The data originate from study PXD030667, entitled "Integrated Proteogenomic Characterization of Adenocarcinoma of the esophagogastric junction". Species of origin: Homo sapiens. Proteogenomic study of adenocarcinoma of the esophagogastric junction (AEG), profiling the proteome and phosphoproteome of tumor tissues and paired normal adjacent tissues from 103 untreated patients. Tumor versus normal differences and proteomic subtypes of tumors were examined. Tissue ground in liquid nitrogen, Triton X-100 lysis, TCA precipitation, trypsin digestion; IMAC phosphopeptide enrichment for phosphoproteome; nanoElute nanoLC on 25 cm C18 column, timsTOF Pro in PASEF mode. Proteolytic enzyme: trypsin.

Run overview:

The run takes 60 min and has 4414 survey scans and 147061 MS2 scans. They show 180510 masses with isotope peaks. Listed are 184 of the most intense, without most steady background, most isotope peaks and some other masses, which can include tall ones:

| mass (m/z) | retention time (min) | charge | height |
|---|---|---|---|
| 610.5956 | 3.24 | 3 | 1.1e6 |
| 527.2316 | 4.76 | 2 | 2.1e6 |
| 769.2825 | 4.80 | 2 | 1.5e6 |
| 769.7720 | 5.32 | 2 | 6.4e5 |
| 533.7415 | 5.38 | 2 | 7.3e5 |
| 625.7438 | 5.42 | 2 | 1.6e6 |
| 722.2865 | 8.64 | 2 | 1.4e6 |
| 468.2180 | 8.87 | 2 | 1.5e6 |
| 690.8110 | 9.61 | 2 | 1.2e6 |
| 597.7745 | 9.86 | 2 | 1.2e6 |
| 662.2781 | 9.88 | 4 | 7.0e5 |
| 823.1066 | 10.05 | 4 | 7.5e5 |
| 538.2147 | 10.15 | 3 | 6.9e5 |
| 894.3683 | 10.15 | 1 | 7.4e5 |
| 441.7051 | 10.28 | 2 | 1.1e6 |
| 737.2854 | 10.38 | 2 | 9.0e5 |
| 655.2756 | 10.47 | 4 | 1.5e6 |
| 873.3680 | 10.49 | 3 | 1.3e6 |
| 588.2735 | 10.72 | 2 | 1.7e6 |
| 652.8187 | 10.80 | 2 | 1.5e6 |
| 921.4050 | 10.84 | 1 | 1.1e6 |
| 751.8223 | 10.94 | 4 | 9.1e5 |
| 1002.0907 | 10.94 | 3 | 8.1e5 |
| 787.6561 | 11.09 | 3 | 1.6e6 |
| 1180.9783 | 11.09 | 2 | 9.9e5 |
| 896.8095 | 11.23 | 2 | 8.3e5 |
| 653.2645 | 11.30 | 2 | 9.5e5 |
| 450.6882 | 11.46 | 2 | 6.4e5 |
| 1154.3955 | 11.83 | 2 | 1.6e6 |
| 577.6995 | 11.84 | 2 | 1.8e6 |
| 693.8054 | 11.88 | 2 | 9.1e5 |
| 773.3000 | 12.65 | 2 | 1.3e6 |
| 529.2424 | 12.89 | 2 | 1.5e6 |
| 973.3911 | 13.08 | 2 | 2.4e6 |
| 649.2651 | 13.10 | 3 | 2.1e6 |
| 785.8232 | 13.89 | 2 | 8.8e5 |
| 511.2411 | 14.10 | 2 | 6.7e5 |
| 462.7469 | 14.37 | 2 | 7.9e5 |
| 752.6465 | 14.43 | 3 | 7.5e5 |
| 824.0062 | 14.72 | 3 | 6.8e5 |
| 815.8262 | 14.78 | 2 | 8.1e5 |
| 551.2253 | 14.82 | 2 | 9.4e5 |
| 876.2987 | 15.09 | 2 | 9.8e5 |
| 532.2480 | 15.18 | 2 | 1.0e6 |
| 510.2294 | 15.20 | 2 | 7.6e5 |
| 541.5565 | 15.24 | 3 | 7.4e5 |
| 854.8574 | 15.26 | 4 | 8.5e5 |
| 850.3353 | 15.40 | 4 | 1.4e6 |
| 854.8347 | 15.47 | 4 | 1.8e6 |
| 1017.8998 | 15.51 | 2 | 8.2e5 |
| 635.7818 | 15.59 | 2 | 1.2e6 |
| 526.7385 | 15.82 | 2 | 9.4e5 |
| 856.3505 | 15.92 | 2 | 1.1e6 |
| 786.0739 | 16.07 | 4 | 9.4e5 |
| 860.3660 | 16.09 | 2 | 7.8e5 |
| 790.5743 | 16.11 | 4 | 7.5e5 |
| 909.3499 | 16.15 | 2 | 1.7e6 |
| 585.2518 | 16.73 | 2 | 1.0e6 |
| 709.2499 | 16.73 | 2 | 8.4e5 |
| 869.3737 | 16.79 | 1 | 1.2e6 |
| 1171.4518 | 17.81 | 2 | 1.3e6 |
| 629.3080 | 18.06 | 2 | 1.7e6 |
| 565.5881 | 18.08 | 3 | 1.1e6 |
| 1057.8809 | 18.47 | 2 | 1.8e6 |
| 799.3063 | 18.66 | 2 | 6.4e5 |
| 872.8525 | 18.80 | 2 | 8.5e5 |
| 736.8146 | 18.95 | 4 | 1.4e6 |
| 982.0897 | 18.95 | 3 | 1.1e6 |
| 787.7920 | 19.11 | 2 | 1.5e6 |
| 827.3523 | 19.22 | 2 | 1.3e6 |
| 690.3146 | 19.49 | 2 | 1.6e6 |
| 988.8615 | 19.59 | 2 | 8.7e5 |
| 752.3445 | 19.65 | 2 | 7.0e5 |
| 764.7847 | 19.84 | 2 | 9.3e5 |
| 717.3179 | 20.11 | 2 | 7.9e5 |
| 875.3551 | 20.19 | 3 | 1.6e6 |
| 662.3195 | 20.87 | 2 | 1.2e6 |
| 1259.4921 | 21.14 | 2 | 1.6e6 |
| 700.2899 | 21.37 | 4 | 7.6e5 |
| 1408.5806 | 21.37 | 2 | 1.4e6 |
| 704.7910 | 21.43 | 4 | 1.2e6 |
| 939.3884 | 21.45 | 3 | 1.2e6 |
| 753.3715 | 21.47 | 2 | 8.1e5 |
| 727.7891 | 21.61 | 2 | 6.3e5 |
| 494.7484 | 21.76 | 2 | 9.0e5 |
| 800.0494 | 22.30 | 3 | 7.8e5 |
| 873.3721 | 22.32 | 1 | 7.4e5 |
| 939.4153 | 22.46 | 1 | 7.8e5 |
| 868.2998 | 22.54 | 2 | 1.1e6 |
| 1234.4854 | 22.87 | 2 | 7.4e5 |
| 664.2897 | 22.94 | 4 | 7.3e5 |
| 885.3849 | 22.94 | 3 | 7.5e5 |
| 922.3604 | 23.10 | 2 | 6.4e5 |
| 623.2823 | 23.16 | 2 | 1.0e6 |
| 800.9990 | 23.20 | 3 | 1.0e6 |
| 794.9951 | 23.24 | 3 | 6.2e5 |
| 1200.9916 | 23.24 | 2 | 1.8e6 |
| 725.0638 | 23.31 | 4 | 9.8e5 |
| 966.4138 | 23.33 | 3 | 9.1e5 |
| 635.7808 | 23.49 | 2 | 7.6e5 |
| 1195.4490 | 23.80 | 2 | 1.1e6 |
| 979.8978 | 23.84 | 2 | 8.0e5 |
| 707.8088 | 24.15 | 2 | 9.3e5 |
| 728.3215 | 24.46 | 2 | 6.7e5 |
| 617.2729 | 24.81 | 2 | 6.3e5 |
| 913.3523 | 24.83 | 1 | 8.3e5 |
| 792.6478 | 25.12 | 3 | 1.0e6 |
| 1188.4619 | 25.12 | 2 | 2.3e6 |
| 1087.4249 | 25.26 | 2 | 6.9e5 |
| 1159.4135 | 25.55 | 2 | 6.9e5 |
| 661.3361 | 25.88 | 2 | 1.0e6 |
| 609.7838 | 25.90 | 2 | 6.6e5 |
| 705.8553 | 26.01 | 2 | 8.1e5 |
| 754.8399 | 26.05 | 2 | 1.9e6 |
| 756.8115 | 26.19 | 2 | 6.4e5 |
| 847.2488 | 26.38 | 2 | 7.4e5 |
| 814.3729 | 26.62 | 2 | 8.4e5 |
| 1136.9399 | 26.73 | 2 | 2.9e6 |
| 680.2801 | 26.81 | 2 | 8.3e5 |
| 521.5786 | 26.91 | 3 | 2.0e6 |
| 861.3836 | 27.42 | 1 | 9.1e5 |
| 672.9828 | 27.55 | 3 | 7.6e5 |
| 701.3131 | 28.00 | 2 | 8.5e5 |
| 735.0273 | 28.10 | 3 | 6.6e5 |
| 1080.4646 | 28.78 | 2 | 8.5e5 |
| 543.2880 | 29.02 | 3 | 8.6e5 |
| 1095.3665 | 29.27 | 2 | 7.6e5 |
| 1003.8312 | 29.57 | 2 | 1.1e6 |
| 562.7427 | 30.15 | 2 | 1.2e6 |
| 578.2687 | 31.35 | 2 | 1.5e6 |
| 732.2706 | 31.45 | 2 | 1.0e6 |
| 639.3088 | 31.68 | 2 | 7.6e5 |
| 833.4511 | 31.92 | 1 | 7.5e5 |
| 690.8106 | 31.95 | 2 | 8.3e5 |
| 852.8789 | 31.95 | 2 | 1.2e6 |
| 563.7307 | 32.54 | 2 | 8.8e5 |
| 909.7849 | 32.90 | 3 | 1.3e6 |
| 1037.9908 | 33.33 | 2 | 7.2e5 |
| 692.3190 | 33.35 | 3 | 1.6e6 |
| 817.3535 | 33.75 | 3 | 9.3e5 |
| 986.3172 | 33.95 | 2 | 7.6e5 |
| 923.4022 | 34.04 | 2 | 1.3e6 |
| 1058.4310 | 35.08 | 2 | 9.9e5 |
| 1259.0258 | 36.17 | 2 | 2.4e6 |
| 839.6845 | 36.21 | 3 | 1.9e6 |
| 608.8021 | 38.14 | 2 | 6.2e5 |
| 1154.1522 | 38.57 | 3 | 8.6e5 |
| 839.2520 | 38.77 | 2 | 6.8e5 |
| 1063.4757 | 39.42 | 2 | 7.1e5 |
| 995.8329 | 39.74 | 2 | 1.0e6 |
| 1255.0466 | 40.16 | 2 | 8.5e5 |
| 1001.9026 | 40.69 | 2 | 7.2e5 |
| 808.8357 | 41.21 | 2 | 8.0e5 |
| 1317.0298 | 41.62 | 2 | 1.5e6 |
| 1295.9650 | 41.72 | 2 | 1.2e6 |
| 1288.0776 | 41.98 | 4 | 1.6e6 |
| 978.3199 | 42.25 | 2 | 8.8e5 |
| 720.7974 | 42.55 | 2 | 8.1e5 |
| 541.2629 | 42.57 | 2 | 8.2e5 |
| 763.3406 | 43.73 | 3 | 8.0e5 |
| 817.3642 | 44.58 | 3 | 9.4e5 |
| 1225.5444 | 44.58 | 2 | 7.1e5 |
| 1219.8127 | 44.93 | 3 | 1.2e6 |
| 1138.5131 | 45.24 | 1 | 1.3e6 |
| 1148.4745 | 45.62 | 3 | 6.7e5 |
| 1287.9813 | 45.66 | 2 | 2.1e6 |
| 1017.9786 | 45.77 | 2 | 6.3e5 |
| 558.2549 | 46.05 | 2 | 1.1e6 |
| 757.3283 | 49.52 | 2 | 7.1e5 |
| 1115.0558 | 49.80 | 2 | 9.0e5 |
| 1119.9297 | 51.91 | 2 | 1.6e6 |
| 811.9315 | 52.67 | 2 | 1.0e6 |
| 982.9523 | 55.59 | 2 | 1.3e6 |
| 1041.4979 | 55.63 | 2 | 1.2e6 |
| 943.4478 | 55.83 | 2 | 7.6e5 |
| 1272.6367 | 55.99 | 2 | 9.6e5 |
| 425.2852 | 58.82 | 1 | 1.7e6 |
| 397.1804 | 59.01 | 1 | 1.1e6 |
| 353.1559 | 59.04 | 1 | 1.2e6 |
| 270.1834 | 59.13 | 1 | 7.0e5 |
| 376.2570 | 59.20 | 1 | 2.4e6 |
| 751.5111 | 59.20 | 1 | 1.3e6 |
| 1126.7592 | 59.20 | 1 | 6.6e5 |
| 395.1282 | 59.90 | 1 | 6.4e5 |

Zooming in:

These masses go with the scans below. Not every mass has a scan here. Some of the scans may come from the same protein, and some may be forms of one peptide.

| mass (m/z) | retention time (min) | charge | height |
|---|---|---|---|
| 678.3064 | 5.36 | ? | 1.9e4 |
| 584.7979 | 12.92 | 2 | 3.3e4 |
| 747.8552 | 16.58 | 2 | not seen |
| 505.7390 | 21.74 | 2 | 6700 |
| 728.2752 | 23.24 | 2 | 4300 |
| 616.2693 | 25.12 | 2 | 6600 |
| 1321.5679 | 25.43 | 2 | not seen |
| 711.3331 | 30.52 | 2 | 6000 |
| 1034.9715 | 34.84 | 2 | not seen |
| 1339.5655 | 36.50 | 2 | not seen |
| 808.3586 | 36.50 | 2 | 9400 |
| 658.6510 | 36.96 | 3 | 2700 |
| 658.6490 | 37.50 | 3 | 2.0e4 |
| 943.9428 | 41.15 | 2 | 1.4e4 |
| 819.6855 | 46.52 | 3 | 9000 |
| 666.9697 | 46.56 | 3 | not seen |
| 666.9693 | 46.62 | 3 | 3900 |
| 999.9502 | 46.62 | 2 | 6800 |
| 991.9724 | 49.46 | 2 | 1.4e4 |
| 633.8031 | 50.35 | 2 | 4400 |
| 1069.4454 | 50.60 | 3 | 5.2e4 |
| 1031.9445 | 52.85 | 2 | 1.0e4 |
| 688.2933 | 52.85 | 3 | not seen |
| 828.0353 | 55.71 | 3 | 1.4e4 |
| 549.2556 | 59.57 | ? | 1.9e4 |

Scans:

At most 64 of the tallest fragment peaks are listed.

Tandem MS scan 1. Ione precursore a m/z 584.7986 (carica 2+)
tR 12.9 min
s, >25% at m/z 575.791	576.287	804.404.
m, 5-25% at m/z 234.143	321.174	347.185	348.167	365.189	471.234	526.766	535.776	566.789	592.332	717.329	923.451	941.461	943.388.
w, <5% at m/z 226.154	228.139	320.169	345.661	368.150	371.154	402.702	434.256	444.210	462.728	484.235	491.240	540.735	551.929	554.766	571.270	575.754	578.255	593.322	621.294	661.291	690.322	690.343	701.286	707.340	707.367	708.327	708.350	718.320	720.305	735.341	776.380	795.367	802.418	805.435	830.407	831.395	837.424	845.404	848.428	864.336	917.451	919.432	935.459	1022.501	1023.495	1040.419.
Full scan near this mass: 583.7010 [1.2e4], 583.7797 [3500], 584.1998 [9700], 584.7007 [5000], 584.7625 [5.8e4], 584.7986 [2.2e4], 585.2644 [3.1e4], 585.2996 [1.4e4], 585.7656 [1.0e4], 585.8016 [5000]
Match: QVHPDTGISSK, probability 99%
From: Histone H2B type 3-B (H2BC26, Q8N257) (or a close relative)
Labelled peaks: 228.139 b2; 234.143 y2; 321.174 y3; 345.661 y7-NH3++; 347.185 b3-H2O; 348.167 b3-NH3; 365.189 b3; 371.154 internal PDTG; 402.702 y8++; 434.256 y4; 462.728 y9-NH3++; 471.234 y9++; 484.235 internal PDTGI; 571.270 internal PDTGIS; 575.791 precursor-H2O++; 576.287 precursor-NH3++; 592.332 y6; 661.291 b6-NH3; 690.322 y7-NH3; 707.340 a7; 707.367 y7; 717.329 b7-H2O; 718.320 b7-NH3; 735.341 b7; 804.404 y8; 830.407 b8-H2O; 831.395 b8-NH3; 848.428 b8; 917.451 b9-H2O; 923.451 y9-H2O; 935.459 b9; 941.461 y9; 1022.501 b10; 1023.495 y10-NH3

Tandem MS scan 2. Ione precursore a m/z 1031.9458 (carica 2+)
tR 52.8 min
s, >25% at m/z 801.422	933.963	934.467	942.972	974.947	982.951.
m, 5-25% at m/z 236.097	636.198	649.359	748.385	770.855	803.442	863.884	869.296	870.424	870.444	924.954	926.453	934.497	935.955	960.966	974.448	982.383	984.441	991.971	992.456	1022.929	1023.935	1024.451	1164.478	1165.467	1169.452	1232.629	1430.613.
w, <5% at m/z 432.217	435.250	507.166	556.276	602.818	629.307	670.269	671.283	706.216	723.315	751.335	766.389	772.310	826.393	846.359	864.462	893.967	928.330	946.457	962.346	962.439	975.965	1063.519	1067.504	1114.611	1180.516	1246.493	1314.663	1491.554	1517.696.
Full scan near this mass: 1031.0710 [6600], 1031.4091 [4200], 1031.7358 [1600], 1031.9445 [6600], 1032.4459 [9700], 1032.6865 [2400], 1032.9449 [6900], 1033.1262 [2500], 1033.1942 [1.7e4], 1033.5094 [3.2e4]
Match: RGS[Phospho]MNNELLS[Phospho]PEFGPVR, probability 90%
From: Membrane-associated phosphatidylinositol transfer protein 1 (PITPNM1, O00562)
Labelled peaks: 801.422 y7; 846.359 b15-H3PO4++; 869.296 b7; 870.444 y8-H3PO4; 982.383 b8; 982.951 precursor-H3PO4++; 1022.929 precursor-H2O++; 1164.478 b10-H3PO4

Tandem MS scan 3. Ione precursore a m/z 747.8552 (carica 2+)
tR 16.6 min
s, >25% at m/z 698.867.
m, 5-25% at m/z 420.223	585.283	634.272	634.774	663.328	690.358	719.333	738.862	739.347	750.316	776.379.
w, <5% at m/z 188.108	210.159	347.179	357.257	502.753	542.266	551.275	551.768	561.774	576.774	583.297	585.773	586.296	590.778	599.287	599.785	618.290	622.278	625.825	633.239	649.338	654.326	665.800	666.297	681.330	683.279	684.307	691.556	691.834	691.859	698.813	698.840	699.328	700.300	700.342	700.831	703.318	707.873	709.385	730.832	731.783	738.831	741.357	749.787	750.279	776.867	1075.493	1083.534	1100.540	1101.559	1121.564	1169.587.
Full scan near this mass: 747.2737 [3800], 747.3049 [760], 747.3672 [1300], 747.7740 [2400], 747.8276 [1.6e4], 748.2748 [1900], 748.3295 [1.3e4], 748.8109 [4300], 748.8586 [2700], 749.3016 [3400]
Match: VKS[Phospho]PQRPSDWSK, probability 98%
From: Telomere-associated protein RIF1 (RIF1, Q5UIP0)
Labelled peaks: 210.159 b2-H2O; 420.223 y3; 542.266 y9-NH3++; 585.283 y10-H3PO4++; 622.278 y5; 625.825 b11-H3PO4++; 634.272 y10++; 634.774 y10++ 13C; 649.338 y11-H3PO4++; 665.800 b11-H2O++; 666.297 b11-NH3++; 681.330 internal PQRPSD; 698.867 precursor-H3PO4++; 719.333 y6; 738.862 precursor-H2O++; 739.347 precursor-NH3++; 776.379 b6; 1075.493 b9; 1083.534 y9-NH3; 1100.540 y9; 1169.587 y10-H3PO4

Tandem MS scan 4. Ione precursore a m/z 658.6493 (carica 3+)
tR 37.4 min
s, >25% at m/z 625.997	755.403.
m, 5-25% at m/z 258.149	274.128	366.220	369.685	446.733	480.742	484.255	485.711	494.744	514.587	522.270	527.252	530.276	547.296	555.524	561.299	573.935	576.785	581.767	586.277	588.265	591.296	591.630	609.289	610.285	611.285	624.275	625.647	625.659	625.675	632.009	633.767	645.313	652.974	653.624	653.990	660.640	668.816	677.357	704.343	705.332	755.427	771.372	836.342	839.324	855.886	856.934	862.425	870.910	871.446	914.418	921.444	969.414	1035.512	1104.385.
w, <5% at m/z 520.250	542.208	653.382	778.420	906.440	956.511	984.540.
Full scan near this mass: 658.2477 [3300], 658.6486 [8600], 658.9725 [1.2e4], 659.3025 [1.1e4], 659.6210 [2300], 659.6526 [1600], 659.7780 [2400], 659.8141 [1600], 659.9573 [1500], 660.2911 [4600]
Match: RFS[Phospho]ALEQGIHPPQAQSK, probability 99%
From: Lymphocyte activation gene 3 protein (LAG3, P18627)
Labelled peaks: 446.733 y8++; 542.208 b4; 561.299 y5; 610.285 b10++; 625.997 precursor-H3PO4+++; 652.974 precursor-NH3+++; 755.403 y7; 771.372 b13++; 870.910 b15++; 871.446 b8-H3PO4; 914.418 b16++; 969.414 b8; 984.540 b9-H3PO4

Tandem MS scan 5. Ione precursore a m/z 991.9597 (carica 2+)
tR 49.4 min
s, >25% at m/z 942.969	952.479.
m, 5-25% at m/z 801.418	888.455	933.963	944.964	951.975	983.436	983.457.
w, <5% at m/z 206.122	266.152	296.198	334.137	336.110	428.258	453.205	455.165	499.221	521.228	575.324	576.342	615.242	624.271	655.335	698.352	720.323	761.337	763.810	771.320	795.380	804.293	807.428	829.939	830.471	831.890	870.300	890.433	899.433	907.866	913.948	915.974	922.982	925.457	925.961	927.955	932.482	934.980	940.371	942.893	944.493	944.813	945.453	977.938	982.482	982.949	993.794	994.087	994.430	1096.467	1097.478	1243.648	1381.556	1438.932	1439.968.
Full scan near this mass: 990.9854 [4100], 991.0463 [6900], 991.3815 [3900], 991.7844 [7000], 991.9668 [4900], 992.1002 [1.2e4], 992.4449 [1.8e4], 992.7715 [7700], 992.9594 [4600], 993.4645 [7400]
Match: RGS[Phospho]MNNELLSPEFGPVR, probability 85% or something unlisted, probability 15%
From: Membrane-associated phosphatidylinositol transfer protein 1 (PITPNM1, O00562)
Labelled peaks: 334.137 internal EFG; 428.258 y4; 575.324 y5; 801.418 y7; 888.455 y8; 942.969 precursor-H3PO4++; 982.949 precursor-H2O++; 983.436 precursor-NH3++; 1243.648 y11

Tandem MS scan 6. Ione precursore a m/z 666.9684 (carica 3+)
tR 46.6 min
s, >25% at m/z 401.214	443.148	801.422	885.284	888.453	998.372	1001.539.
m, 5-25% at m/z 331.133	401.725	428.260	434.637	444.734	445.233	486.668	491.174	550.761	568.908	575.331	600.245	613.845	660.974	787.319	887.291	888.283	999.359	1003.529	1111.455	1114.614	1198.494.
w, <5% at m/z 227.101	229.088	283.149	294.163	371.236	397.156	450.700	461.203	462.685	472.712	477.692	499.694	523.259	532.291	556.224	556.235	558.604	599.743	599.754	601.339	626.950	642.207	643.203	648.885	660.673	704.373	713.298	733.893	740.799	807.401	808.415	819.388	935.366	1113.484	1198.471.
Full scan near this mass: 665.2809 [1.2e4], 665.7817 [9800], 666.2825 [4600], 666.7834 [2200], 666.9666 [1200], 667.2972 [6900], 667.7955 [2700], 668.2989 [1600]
Against scan 5, this peptide measures about 15.98 Da heavier. Shared peaks include scan 5's y4, y5, y7 and y8.
Match: RGS[Phospho]M[Oxidation]NNELLSPEFGPVR, probability 99%
From: Membrane-associated phosphatidylinositol transfer protein 1 (PITPNM1, O00562)
Labelled peaks: 227.101 internal PE; 283.149 b3-H3PO4; 371.236 y3; 401.214 y7++; 428.260 y4; 434.637 b7-NH3++; 443.148 b7++; 444.734 y8++; 450.700 b8-H3PO4++; 461.203 internal SPEF; 491.174 b8-NH3++; 499.694 b8++; 550.761 b10-H3PO4++; 556.235 b9++; 575.331 y5; 599.754 b10++; 642.207 b5; 660.974 precursor-H2O+++; 704.373 y6; 787.319 b7-H3PO4; 801.422 y7; 885.284 b7; 888.453 y8; 998.372 b8; 1001.539 y9; 1111.455 b9; 1114.614 y10; 1198.494 b10

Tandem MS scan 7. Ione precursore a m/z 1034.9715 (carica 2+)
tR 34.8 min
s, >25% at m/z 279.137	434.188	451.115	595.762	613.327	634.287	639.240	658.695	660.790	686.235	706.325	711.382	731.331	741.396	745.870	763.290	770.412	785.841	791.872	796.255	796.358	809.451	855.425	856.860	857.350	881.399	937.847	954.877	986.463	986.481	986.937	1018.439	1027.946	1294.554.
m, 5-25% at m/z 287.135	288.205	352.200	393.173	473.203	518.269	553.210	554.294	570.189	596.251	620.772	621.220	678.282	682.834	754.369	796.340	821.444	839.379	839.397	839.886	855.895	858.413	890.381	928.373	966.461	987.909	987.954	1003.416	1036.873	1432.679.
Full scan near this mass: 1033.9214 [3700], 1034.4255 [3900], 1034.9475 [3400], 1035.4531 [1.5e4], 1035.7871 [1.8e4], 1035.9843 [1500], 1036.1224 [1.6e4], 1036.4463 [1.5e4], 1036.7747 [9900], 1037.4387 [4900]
Match: KADVQAPVS[Phospho]PSETSQANPY, probability 55% or KADVQAPVSPS[Phospho]ETSQANPY, probability 5% or something unlisted, probability 40%
The fragments leave the site open.
From: Telomere-associated protein RIF1 (RIF1, Q5UIP0), if the peptide is right
Labelled peaks for the leading candidate: 279.137 y2; 393.173 y3; 613.327 b6; 754.369 b15-H3PO4++; 809.451 b8

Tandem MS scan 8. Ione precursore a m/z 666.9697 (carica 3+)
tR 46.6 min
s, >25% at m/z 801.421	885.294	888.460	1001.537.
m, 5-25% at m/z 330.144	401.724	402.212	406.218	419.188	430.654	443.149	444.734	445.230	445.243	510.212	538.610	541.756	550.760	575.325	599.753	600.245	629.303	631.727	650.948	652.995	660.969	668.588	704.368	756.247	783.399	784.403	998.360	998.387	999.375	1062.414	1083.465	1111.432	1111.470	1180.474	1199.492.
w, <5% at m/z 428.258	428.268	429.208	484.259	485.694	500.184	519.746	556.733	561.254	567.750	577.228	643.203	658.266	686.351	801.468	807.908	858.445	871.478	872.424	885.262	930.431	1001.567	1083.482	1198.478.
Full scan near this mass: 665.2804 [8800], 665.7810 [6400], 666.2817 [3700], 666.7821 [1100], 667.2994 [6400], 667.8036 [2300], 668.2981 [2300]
Same precursor as scan 6 and at about the same time. The peaks in common include scan 6's b10++, y4, y5, y6, y7, y8, y8++ and y9.
Match: RGS[Phospho]M[Oxidation]NNELLSPEFGPVR, probability 99%
From: Membrane-associated phosphatidylinositol transfer protein 1 (PITPNM1, O00562)
Labelled peaks: 428.258 y4; 443.149 b7++; 444.734 y8++; 550.760 b10-H3PO4++; 575.325 y5; 599.753 b10++; 658.266 b6-H3PO4; 660.969 precursor-H2O+++; 686.351 y6-H2O; 704.368 y6; 756.247 b6; 784.403 y7-NH3; 801.421 y7; 885.294 b7; 888.460 y8; 998.387 b8; 1001.537 y9; 1083.465 a9; 1111.470 b9; 1180.474 b10-H2O; 1198.478 b10

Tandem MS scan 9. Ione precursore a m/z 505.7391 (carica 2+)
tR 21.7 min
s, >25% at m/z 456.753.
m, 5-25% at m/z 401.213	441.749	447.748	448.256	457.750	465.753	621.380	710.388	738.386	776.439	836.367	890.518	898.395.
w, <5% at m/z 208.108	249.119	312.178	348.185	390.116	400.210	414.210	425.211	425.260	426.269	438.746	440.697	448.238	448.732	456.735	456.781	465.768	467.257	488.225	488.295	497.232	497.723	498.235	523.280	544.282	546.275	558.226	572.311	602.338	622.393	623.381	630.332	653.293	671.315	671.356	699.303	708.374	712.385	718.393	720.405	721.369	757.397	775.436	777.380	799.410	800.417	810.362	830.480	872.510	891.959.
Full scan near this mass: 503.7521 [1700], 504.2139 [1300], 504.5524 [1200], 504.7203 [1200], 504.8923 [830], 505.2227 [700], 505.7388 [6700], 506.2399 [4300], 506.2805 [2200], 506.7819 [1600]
Match: none found

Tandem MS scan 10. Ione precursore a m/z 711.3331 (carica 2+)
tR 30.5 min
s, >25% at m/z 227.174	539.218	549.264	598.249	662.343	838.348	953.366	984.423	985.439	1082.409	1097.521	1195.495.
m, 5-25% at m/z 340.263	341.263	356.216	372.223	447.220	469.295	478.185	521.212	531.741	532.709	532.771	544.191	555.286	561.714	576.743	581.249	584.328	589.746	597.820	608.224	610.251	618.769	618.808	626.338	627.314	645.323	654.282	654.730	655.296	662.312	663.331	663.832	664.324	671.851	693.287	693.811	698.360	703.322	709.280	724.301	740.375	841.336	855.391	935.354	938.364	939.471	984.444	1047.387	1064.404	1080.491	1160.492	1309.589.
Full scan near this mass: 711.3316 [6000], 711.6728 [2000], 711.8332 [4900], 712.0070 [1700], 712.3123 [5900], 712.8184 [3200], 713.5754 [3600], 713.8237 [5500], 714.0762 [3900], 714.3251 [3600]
Match: LIIEDNNAS[Phospho]PQK, probability 99%
From: Telomere-associated protein RIF1 (RIF1, Q5UIP0)
Labelled peaks: 227.174 b2; 340.263 b3; 356.216 internal IIE; 372.223 y3; 469.295 b4; 521.212 y4-H2O; 532.709 y9-H2O++; 539.218 y4; 549.264 y10-H3PO4++; 584.328 b5; 589.746 y10-NH3++; 598.249 y10++; 610.251 y5; 662.343 precursor-H3PO4++; 698.360 b6; 724.301 y6; 740.375 y7-H3PO4; 838.348 y7; 855.391 y8-H3PO4; 935.354 y8-H2O; 953.366 y8; 984.444 y9-H3PO4; 1064.404 y9-H2O; 1082.409 y9; 1097.521 y10-H3PO4; 1195.495 y10

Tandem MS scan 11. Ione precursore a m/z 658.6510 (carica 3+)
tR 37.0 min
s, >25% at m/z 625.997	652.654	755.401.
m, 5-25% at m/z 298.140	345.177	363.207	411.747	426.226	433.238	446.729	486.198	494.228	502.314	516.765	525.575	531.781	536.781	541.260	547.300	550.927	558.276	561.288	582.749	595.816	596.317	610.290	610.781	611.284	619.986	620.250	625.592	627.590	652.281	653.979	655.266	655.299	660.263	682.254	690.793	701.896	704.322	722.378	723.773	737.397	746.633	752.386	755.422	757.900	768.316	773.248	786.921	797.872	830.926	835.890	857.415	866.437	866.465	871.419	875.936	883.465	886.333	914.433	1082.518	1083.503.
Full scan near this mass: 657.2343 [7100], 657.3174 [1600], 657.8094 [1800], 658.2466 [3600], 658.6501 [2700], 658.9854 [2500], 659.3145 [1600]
The same precursor as scan 4 and at about the same time. Recurring here: scan 4's b10++, b16++, y7 and y8++.
Match: RFS[Phospho]ALEQGIHPPQAQSK, probability 99%
From: Lymphocyte activation gene 3 protein (LAG3, P18627)
Labelled peaks: 345.177 y3-NH3; 433.238 y4; 446.729 y8++; 531.781 y10++; 561.288 b10-H3PO4++; 595.816 y11++; 596.317 y11++ 13C; 610.290 b10++; 625.997 precursor-H3PO4+++; 652.654 precursor-H2O+++; 655.299 b5; 722.378 b13-H3PO4++; 737.397 y7-H2O; 752.386 y14++; 755.401 y7; 757.900 b14-H3PO4++; 786.921 y15-H3PO4++; 797.872 b14-H2O++; 835.890 y15++; 914.433 b16++; 1082.518 b9

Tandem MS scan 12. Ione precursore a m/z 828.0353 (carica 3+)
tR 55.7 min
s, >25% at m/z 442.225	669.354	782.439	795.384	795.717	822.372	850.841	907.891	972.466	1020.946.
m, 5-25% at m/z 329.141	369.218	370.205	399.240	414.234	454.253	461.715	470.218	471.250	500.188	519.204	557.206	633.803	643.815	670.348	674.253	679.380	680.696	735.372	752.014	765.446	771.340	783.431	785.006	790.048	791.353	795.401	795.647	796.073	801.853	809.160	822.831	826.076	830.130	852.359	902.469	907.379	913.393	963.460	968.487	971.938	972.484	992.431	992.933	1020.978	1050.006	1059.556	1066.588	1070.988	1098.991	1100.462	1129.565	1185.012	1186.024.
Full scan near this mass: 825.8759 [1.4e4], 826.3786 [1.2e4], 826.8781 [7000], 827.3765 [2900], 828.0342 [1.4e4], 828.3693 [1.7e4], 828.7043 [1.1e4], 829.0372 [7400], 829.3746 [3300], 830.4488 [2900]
Match: IGDGVGGILGFDALC[Carbamidomethyl]HSANAGTGS[Phospho]R, probability 75% or IGDGVGGILGFDALC[Carbamidomethyl]HSANAGT[Phospho]GSR, probability 15%
The fragments leave the site open.
From: Membrane-associated phosphatidylinositol transfer protein 1 (PITPNM1, O00562)
Labelled peaks for the leading candidate: 329.141 internal GDGV; 414.234 a5; 442.225 b5; 470.218 y10-H3PO4++; 500.188 y4; 519.204 y10++; 557.206 y5; 669.354 b8; 771.340 y23+++; 782.439 b9; 795.384 precursor-H3PO4+++; 801.853 y16-H3PO4++; 822.372 precursor-NH3+++; 850.841 y16++; 907.379 y17++; 963.460 b20++; 992.431 y19++; 1020.946 y20++; 1050.006 y22-H3PO4++; 1070.988 b23++; 1098.991 y22++; 1185.012 y24++

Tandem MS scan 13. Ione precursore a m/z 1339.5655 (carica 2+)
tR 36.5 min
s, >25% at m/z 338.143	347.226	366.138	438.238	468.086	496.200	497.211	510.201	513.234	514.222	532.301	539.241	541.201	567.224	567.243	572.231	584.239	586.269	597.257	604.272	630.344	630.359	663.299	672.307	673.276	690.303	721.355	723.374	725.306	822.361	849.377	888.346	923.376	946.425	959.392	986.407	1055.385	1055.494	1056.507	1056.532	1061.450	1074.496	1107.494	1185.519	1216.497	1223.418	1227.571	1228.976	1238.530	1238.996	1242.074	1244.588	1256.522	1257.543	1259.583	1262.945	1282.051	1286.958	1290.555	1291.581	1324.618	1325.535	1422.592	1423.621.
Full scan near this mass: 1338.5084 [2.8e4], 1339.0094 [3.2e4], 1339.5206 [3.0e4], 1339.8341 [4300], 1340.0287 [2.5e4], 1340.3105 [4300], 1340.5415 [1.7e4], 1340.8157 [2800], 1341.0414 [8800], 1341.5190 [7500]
Match: SAASNTGTPDGPEAPPGPDAS[Phospho]PDASFGK, probability 90%
From: Membrane-associated phosphatidylinositol transfer protein 1 (PITPNM1, O00562)
Labelled peaks: 438.238 y4; 496.200 internal PDGPE; 514.222 b6-H2O; 567.243 internal PDGPEA; 572.231 b7-NH3; 672.307 b8-H2O; 673.276 b8-NH3; 690.303 b8; 721.355 y7; 888.346 y8; 959.392 b11; 986.407 y20-NH3++; 1185.519 b13; 1216.497 y25-NH3++; 1227.571 y13-H3PO4; 1238.530 b14-H2O; 1256.522 b14; 1290.555 precursor-H3PO4++; 1324.618 y14-H3PO4; 1325.535 y13; 1422.592 y14

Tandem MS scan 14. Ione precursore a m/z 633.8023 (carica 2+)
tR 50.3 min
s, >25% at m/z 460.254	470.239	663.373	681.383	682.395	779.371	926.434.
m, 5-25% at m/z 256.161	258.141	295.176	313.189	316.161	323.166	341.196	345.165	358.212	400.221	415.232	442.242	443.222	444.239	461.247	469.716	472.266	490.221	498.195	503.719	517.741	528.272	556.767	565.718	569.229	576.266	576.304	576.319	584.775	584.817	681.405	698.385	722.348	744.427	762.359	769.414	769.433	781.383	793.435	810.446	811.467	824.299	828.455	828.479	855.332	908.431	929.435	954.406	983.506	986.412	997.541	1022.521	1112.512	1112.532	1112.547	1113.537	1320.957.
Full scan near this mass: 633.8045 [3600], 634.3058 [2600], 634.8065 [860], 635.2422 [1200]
Match: GPSVFPLAPS[Phospho]SK, probability 50% or GPSVFPLAPSS[Phospho]K, probability 50%
The fragments leave the site open.
From: Immunoglobulin gamma-1 heavy chain (P0DOX5) (or a close relative)
Labelled peaks for the leading candidate: 323.166 b4-H2O; 341.196 y7-H3PO4++; 358.212 internal FPL; 400.221 y4-H3PO4; 470.239 b5-H2O; 498.195 y4; 556.767 y10++; 569.229 y5; 584.817 precursor-H3PO4++; 681.383 y7-H3PO4; 698.385 b7; 769.433 b8; 779.371 y7; 828.455 y8-H3PO4; 908.431 y8-H2O; 926.434 y8; 1022.521 b11-H3PO4; 1112.532 y10

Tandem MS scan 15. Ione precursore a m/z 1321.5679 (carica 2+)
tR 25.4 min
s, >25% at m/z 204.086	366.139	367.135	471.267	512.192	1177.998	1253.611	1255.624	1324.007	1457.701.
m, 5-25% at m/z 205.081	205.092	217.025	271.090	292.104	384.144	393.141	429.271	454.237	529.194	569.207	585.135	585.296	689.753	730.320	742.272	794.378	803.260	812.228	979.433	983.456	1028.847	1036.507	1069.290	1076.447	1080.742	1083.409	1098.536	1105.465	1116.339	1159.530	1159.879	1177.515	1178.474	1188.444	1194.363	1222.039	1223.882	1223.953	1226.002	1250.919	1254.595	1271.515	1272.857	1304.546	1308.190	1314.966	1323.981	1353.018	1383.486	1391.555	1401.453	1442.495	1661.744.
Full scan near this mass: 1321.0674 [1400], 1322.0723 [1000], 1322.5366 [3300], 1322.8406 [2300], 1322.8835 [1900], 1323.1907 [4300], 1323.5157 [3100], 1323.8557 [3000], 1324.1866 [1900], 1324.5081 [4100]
Match: no reliable match

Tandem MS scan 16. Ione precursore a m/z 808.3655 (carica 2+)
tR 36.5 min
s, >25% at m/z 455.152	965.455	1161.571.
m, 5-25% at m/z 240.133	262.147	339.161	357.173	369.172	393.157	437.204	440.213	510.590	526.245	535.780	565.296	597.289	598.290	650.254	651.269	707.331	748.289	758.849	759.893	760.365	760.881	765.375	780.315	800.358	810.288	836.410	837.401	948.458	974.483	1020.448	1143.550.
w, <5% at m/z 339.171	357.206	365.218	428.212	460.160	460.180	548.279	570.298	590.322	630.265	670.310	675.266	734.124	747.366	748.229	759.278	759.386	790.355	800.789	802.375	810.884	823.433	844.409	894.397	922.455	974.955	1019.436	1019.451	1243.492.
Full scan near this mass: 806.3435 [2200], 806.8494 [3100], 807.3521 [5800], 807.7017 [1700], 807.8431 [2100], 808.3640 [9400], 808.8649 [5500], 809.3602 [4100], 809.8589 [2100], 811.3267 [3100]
Match: EPVEAAPAAEPVPAS[Phospho]T, probability 85% or something unlisted, probability 15%
From: ATP-dependent Clp protease proteolytic subunit, mitochondrial (CLPP, Q16740)
Labelled peaks: 240.133 internal AAP; 357.173 y4-H3PO4; 365.218 internal PVPA; 437.204 b4-H2O; 455.152 y4; 526.245 b5; 565.296 internal PVEAAP; 597.289 b6; 651.269 y6; 747.366 b8-H2O; 759.386 precursor-H3PO4++; 765.375 b8; 780.315 y7; 836.410 b9; 965.455 b10; 1019.451 y10; 1143.550 b12-H2O; 1161.571 b12

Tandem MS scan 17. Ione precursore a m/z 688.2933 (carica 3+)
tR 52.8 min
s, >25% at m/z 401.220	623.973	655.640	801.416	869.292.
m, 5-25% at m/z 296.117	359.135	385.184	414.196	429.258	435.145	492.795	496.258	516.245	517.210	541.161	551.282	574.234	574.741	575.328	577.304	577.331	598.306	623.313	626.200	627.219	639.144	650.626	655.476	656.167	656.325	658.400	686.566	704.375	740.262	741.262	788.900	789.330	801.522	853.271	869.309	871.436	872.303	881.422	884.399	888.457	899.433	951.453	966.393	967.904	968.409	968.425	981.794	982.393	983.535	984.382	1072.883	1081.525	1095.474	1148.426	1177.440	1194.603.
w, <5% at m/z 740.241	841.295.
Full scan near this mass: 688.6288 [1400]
The same neutral mass as scan 2, at another charge and at about the same time. Recurring here: that scan's b7, b8 and y7.
Match: RGS[Phospho]MNNELLS[Phospho]PEFGPVR, probability 99%
From: Membrane-associated phosphatidylinositol transfer protein 1 (PITPNM1, O00562)
Labelled peaks: 401.220 y7++; 414.196 b4-H3PO4; 435.145 b7++; 575.328 y5; 626.200 b5; 655.640 precursor-H3PO4+++; 704.375 y6; 740.262 b6; 801.416 y7; 869.292 b7; 884.399 b8-H3PO4; 968.425 y8; 982.393 b8; 983.535 y9-H3PO4; 1081.525 y9; 1095.474 b9; 1194.603 y10

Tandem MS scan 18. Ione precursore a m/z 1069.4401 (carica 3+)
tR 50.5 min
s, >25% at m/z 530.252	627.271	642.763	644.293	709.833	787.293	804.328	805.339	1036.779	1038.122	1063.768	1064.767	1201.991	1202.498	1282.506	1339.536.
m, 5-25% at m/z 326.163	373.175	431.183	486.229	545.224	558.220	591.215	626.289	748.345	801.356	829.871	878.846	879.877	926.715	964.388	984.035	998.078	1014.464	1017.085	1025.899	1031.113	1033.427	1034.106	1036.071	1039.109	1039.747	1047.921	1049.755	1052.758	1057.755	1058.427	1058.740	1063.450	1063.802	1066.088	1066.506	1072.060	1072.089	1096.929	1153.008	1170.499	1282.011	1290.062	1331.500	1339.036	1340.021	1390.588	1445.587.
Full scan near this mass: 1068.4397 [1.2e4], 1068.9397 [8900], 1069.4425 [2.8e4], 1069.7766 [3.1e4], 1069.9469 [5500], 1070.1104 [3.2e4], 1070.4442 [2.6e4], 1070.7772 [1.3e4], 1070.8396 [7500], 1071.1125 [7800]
Match: TNTNVNC[Carbamidomethyl]PIEC[Carbamidomethyl]FM[Oxidation]PLDVQADREDS[Phospho]RE, probability 90%
From: Fibronectin (FN1, P02751)
Labelled peaks: 373.175 y3-H3PO4; 431.183 b4; 530.252 b5; 626.289 b6-H2O; 627.271 b6-NH3; 642.763 y10++; 644.293 b6; 787.293 b7-NH3; 804.328 b7; 805.339 y13++; 829.871 y14-H3PO4++; 878.846 y14++; 1014.464 b9; 1036.779 precursor-H3PO4+++; 1047.921 y17-H3PO4++; 1063.450 precursor-H2O+++; 1063.768 precursor-NH3+++; 1096.929 y17++; 1153.008 y19-H3PO4++; 1201.991 y19++; 1202.498 y19++ 13C; 1282.011 y20++; 1282.506 y20++ 13C; 1290.062 y21-H3PO4++; 1339.036 y21++; 1339.536 y21++ 13C; 1445.587 y23++

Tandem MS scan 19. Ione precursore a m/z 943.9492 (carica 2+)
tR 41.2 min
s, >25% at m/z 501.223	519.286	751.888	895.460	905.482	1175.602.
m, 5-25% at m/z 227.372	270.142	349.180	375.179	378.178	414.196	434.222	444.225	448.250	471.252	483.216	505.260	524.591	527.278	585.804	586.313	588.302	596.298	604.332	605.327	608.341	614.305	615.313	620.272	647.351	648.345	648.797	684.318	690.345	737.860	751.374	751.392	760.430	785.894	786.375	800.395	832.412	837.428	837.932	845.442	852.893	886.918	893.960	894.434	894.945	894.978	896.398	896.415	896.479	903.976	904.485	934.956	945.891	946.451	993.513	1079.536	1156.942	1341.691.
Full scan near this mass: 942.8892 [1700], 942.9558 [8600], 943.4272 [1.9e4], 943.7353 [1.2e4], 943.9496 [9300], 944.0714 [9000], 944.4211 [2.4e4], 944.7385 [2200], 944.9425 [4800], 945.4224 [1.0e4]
Match: SSISGS[Phospho]LPSSGSLQAVSSR, probability 55% or SSIS[Phospho]GSLPSSGSLQAVSSR, probability 20% or S[Phospho]SISGSLPSSGSLQAVSSR, probability 15% or SS[Phospho]ISGSLPSSGSLQAVSSR, probability 5%
The fragments leave the site open.
From: Rab11 family-interacting protein 5 (RAB11FIP5, Q9BXF6)
Labelled peaks for the leading candidate: 270.142 b3-H2O; 349.180 y3; 414.196 b5-H2O; 444.225 y9-NH3++; 448.250 y4; 501.223 b6-H3PO4; 519.286 y5; 588.302 y12++; 614.305 b7-H3PO4; 647.351 y6; 751.392 y16-H3PO4++; 760.430 y7; 894.945 precursor-H3PO4++; 904.485 y9; 1175.602 y12

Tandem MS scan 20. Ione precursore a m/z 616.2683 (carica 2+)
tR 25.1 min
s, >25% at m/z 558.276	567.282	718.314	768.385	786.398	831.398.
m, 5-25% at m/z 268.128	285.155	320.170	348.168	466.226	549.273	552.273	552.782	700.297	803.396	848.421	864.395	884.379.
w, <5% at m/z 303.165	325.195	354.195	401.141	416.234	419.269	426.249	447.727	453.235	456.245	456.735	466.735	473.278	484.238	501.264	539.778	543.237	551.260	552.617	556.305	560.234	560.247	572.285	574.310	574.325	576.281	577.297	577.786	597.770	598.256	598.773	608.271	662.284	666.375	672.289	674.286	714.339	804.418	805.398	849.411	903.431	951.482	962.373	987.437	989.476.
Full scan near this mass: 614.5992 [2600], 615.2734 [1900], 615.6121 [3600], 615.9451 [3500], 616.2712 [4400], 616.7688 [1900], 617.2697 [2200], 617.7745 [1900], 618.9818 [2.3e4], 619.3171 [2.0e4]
Match: [Gln->pyro-Glu]-QVHPDTGISS[Phospho]K, probability 75% or [Gln->pyro-Glu]-QVHPDTGIS[Phospho]SK, probability 20%
The fragments leave the site open.
From: Histone H2B type 3-B (H2BC26, Q8N257) (or a close relative)
Labelled peaks for the leading candidate: 303.165 y3-H3PO4; 320.170 a3; 348.168 b3; 401.141 y3; 473.278 y5-H3PO4; 484.238 internal PDTGI; 560.247 b5; 567.282 precursor-H3PO4++; 574.325 y6-H3PO4; 672.289 y6; 700.297 b7-H2O; 718.314 b7; 786.398 y8-H3PO4; 831.398 b8; 884.379 y8; 987.437 b10-H3PO4

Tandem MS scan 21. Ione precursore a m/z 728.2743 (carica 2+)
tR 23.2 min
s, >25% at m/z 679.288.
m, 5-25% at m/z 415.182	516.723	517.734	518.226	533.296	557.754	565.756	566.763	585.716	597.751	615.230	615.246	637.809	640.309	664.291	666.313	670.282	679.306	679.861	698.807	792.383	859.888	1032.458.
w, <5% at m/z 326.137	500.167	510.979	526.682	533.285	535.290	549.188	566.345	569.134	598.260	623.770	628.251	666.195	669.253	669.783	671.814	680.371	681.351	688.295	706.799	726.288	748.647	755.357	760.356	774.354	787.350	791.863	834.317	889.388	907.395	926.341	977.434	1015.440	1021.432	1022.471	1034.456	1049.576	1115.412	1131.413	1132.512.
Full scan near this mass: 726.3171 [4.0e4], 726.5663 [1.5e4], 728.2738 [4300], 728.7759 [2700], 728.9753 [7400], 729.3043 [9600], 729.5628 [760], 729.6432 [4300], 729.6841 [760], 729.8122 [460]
Match: none found

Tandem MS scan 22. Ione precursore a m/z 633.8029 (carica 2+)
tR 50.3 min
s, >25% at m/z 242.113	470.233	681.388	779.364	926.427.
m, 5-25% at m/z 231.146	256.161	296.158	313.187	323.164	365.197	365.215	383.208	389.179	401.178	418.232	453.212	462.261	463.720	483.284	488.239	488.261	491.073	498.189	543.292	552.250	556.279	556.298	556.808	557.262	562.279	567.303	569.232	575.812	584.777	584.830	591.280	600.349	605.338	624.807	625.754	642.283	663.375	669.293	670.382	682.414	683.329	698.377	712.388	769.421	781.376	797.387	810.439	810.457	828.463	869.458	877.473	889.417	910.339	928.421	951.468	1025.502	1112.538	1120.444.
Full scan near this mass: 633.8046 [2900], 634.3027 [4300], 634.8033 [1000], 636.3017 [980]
Match: GPSVFPLAPS[Phospho]SK, probability 60% or GPSVFPLAPSS[Phospho]K, probability 40%
The fragments leave the site open.
From: Immunoglobulin gamma-1 heavy chain (P0DOX5) (or a close relative)
Labelled peaks for the leading candidate: 242.113 b3; 463.720 y8++; 470.233 b5-H2O; 498.189 y4; 569.232 y5; 584.830 precursor-H3PO4++; 624.807 precursor-H2O++; 681.388 y7-H3PO4; 698.377 b7; 769.421 b8; 779.364 y7; 828.463 y8-H3PO4; 926.427 y8; 1025.502 y9; 1112.538 y10

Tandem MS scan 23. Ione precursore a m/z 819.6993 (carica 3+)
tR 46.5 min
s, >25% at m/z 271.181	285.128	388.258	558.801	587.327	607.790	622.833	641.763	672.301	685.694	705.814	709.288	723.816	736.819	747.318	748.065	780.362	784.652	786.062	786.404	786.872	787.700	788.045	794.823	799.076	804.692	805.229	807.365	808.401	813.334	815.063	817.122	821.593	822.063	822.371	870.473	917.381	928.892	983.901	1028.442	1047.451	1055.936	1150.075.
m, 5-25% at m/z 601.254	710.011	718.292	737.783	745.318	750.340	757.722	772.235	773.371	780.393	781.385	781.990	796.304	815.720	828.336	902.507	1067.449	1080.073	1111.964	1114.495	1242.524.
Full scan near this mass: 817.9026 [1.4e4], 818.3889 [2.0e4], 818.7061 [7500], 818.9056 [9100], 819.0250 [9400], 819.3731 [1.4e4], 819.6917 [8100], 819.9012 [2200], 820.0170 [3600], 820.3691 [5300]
Match: ERPQLAEC[Carbamidomethyl]EEPSIY[Phospho]SPAFPR at M+1, probability 25% or ERPQLAEC[Carbamidomethyl]EEPSIYS[Phospho]PAFPR at M+1, probability 5% or something unlisted, probability 70%
The fragments leave the site open.
From: Membrane-associated phosphatidylinositol transfer protein 1 (PITPNM1, O00562), if the peptide is right
Labelled peaks for the leading candidate: 587.327 y5; 607.790 y10++; 672.301 y11++; 736.819 y12++; 917.381 y7; 983.901 b16++; 1028.442 y17-H2O++; 1242.524 b10

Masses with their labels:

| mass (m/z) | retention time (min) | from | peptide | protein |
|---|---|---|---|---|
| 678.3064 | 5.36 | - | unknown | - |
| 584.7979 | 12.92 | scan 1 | QVHPDTGISSK | H2BC26 (or a close relative) |
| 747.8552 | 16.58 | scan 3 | VKS[Phospho]PQRPSDWSK | RIF1 |
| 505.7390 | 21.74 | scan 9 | unknown | - |
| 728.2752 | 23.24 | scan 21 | unknown | - |
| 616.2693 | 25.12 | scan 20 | [Gln->pyro-Glu]-QVHPDTGISS[Phospho]K (site uncertain) | H2BC26 (or a close relative) |
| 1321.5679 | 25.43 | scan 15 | unknown | - |
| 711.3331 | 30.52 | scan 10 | LIIEDNNAS[Phospho]PQK | RIF1 |
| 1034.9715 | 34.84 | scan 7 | KADVQAPVS[Phospho]PSETSQANPY (uncertain) | RIF1, if the peptide is right |
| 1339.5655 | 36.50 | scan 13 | SAASNTGTPDGPEAPPGPDAS[Phospho]PDASFGK | PITPNM1 |
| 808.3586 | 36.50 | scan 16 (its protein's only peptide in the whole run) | EPVEAAPAAEPVPAS[Phospho]T | CLPP (rests on one peptide) |
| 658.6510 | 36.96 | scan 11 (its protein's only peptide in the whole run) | RFS[Phospho]ALEQGIHPPQAQSK | LAG3 (rests on one peptide) |
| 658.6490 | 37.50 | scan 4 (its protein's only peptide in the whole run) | RFS[Phospho]ALEQGIHPPQAQSK | LAG3 (rests on one peptide) |
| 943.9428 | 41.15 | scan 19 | SSISGS[Phospho]LPSSGSLQAVSSR (site uncertain) | RAB11FIP5 |
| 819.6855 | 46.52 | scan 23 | ERPQLAEC[Carbamidomethyl]EEPSIY[Phospho]SPAFPR at M+1 (only a guess) | PITPNM1, if the peptide is right |
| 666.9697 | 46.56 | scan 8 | RGS[Phospho]M[Oxidation]NNELLSPEFGPVR | PITPNM1 |
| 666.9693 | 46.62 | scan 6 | RGS[Phospho]M[Oxidation]NNELLSPEFGPVR | PITPNM1 |
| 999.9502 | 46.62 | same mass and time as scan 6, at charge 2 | RGS[Phospho]M[Oxidation]NNELLSPEFGPVR | PITPNM1 |
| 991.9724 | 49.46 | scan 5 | RGS[Phospho]MNNELLSPEFGPVR | PITPNM1 |
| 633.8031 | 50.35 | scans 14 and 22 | GPSVFPLAPS[Phospho]SK (site uncertain) | Immunoglobulin gamma-1 heavy chain (P0DOX5) (or a close relative) |
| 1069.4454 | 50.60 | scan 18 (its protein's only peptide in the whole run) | TNTNVNC[Carbamidomethyl]PIEC[Carbamidomethyl]FM[Oxidation]PLDVQADREDS[Phospho]RE | FN1 (rests on one peptide) |
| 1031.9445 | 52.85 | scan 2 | RGS[Phospho]MNNELLS[Phospho]PEFGPVR | PITPNM1 |
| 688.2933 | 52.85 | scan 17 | RGS[Phospho]MNNELLS[Phospho]PEFGPVR | PITPNM1 |
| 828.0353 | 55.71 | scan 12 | IGDGVGGILGFDALC[Carbamidomethyl]HSANAGTGS[Phospho]R (site uncertain) | PITPNM1 |
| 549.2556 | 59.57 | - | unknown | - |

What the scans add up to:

- Scans 2, 5, 6, 8, 12, 13 and 17: 3 peptides of Membrane-associated phosphatidylinositol transfer protein 1 (PITPNM1, O00562). These scans cover residues 280-307, 562-586 and 591-607 of its 1244 residues. Scan 23 may belong here too.
- Scans 3 and 10: 2 peptides of Telomere-associated protein RIF1 (RIF1, Q5UIP0). These scans cover residues 780-791 and 2136-2147 of its 2472 residues. Scan 7 may belong here too.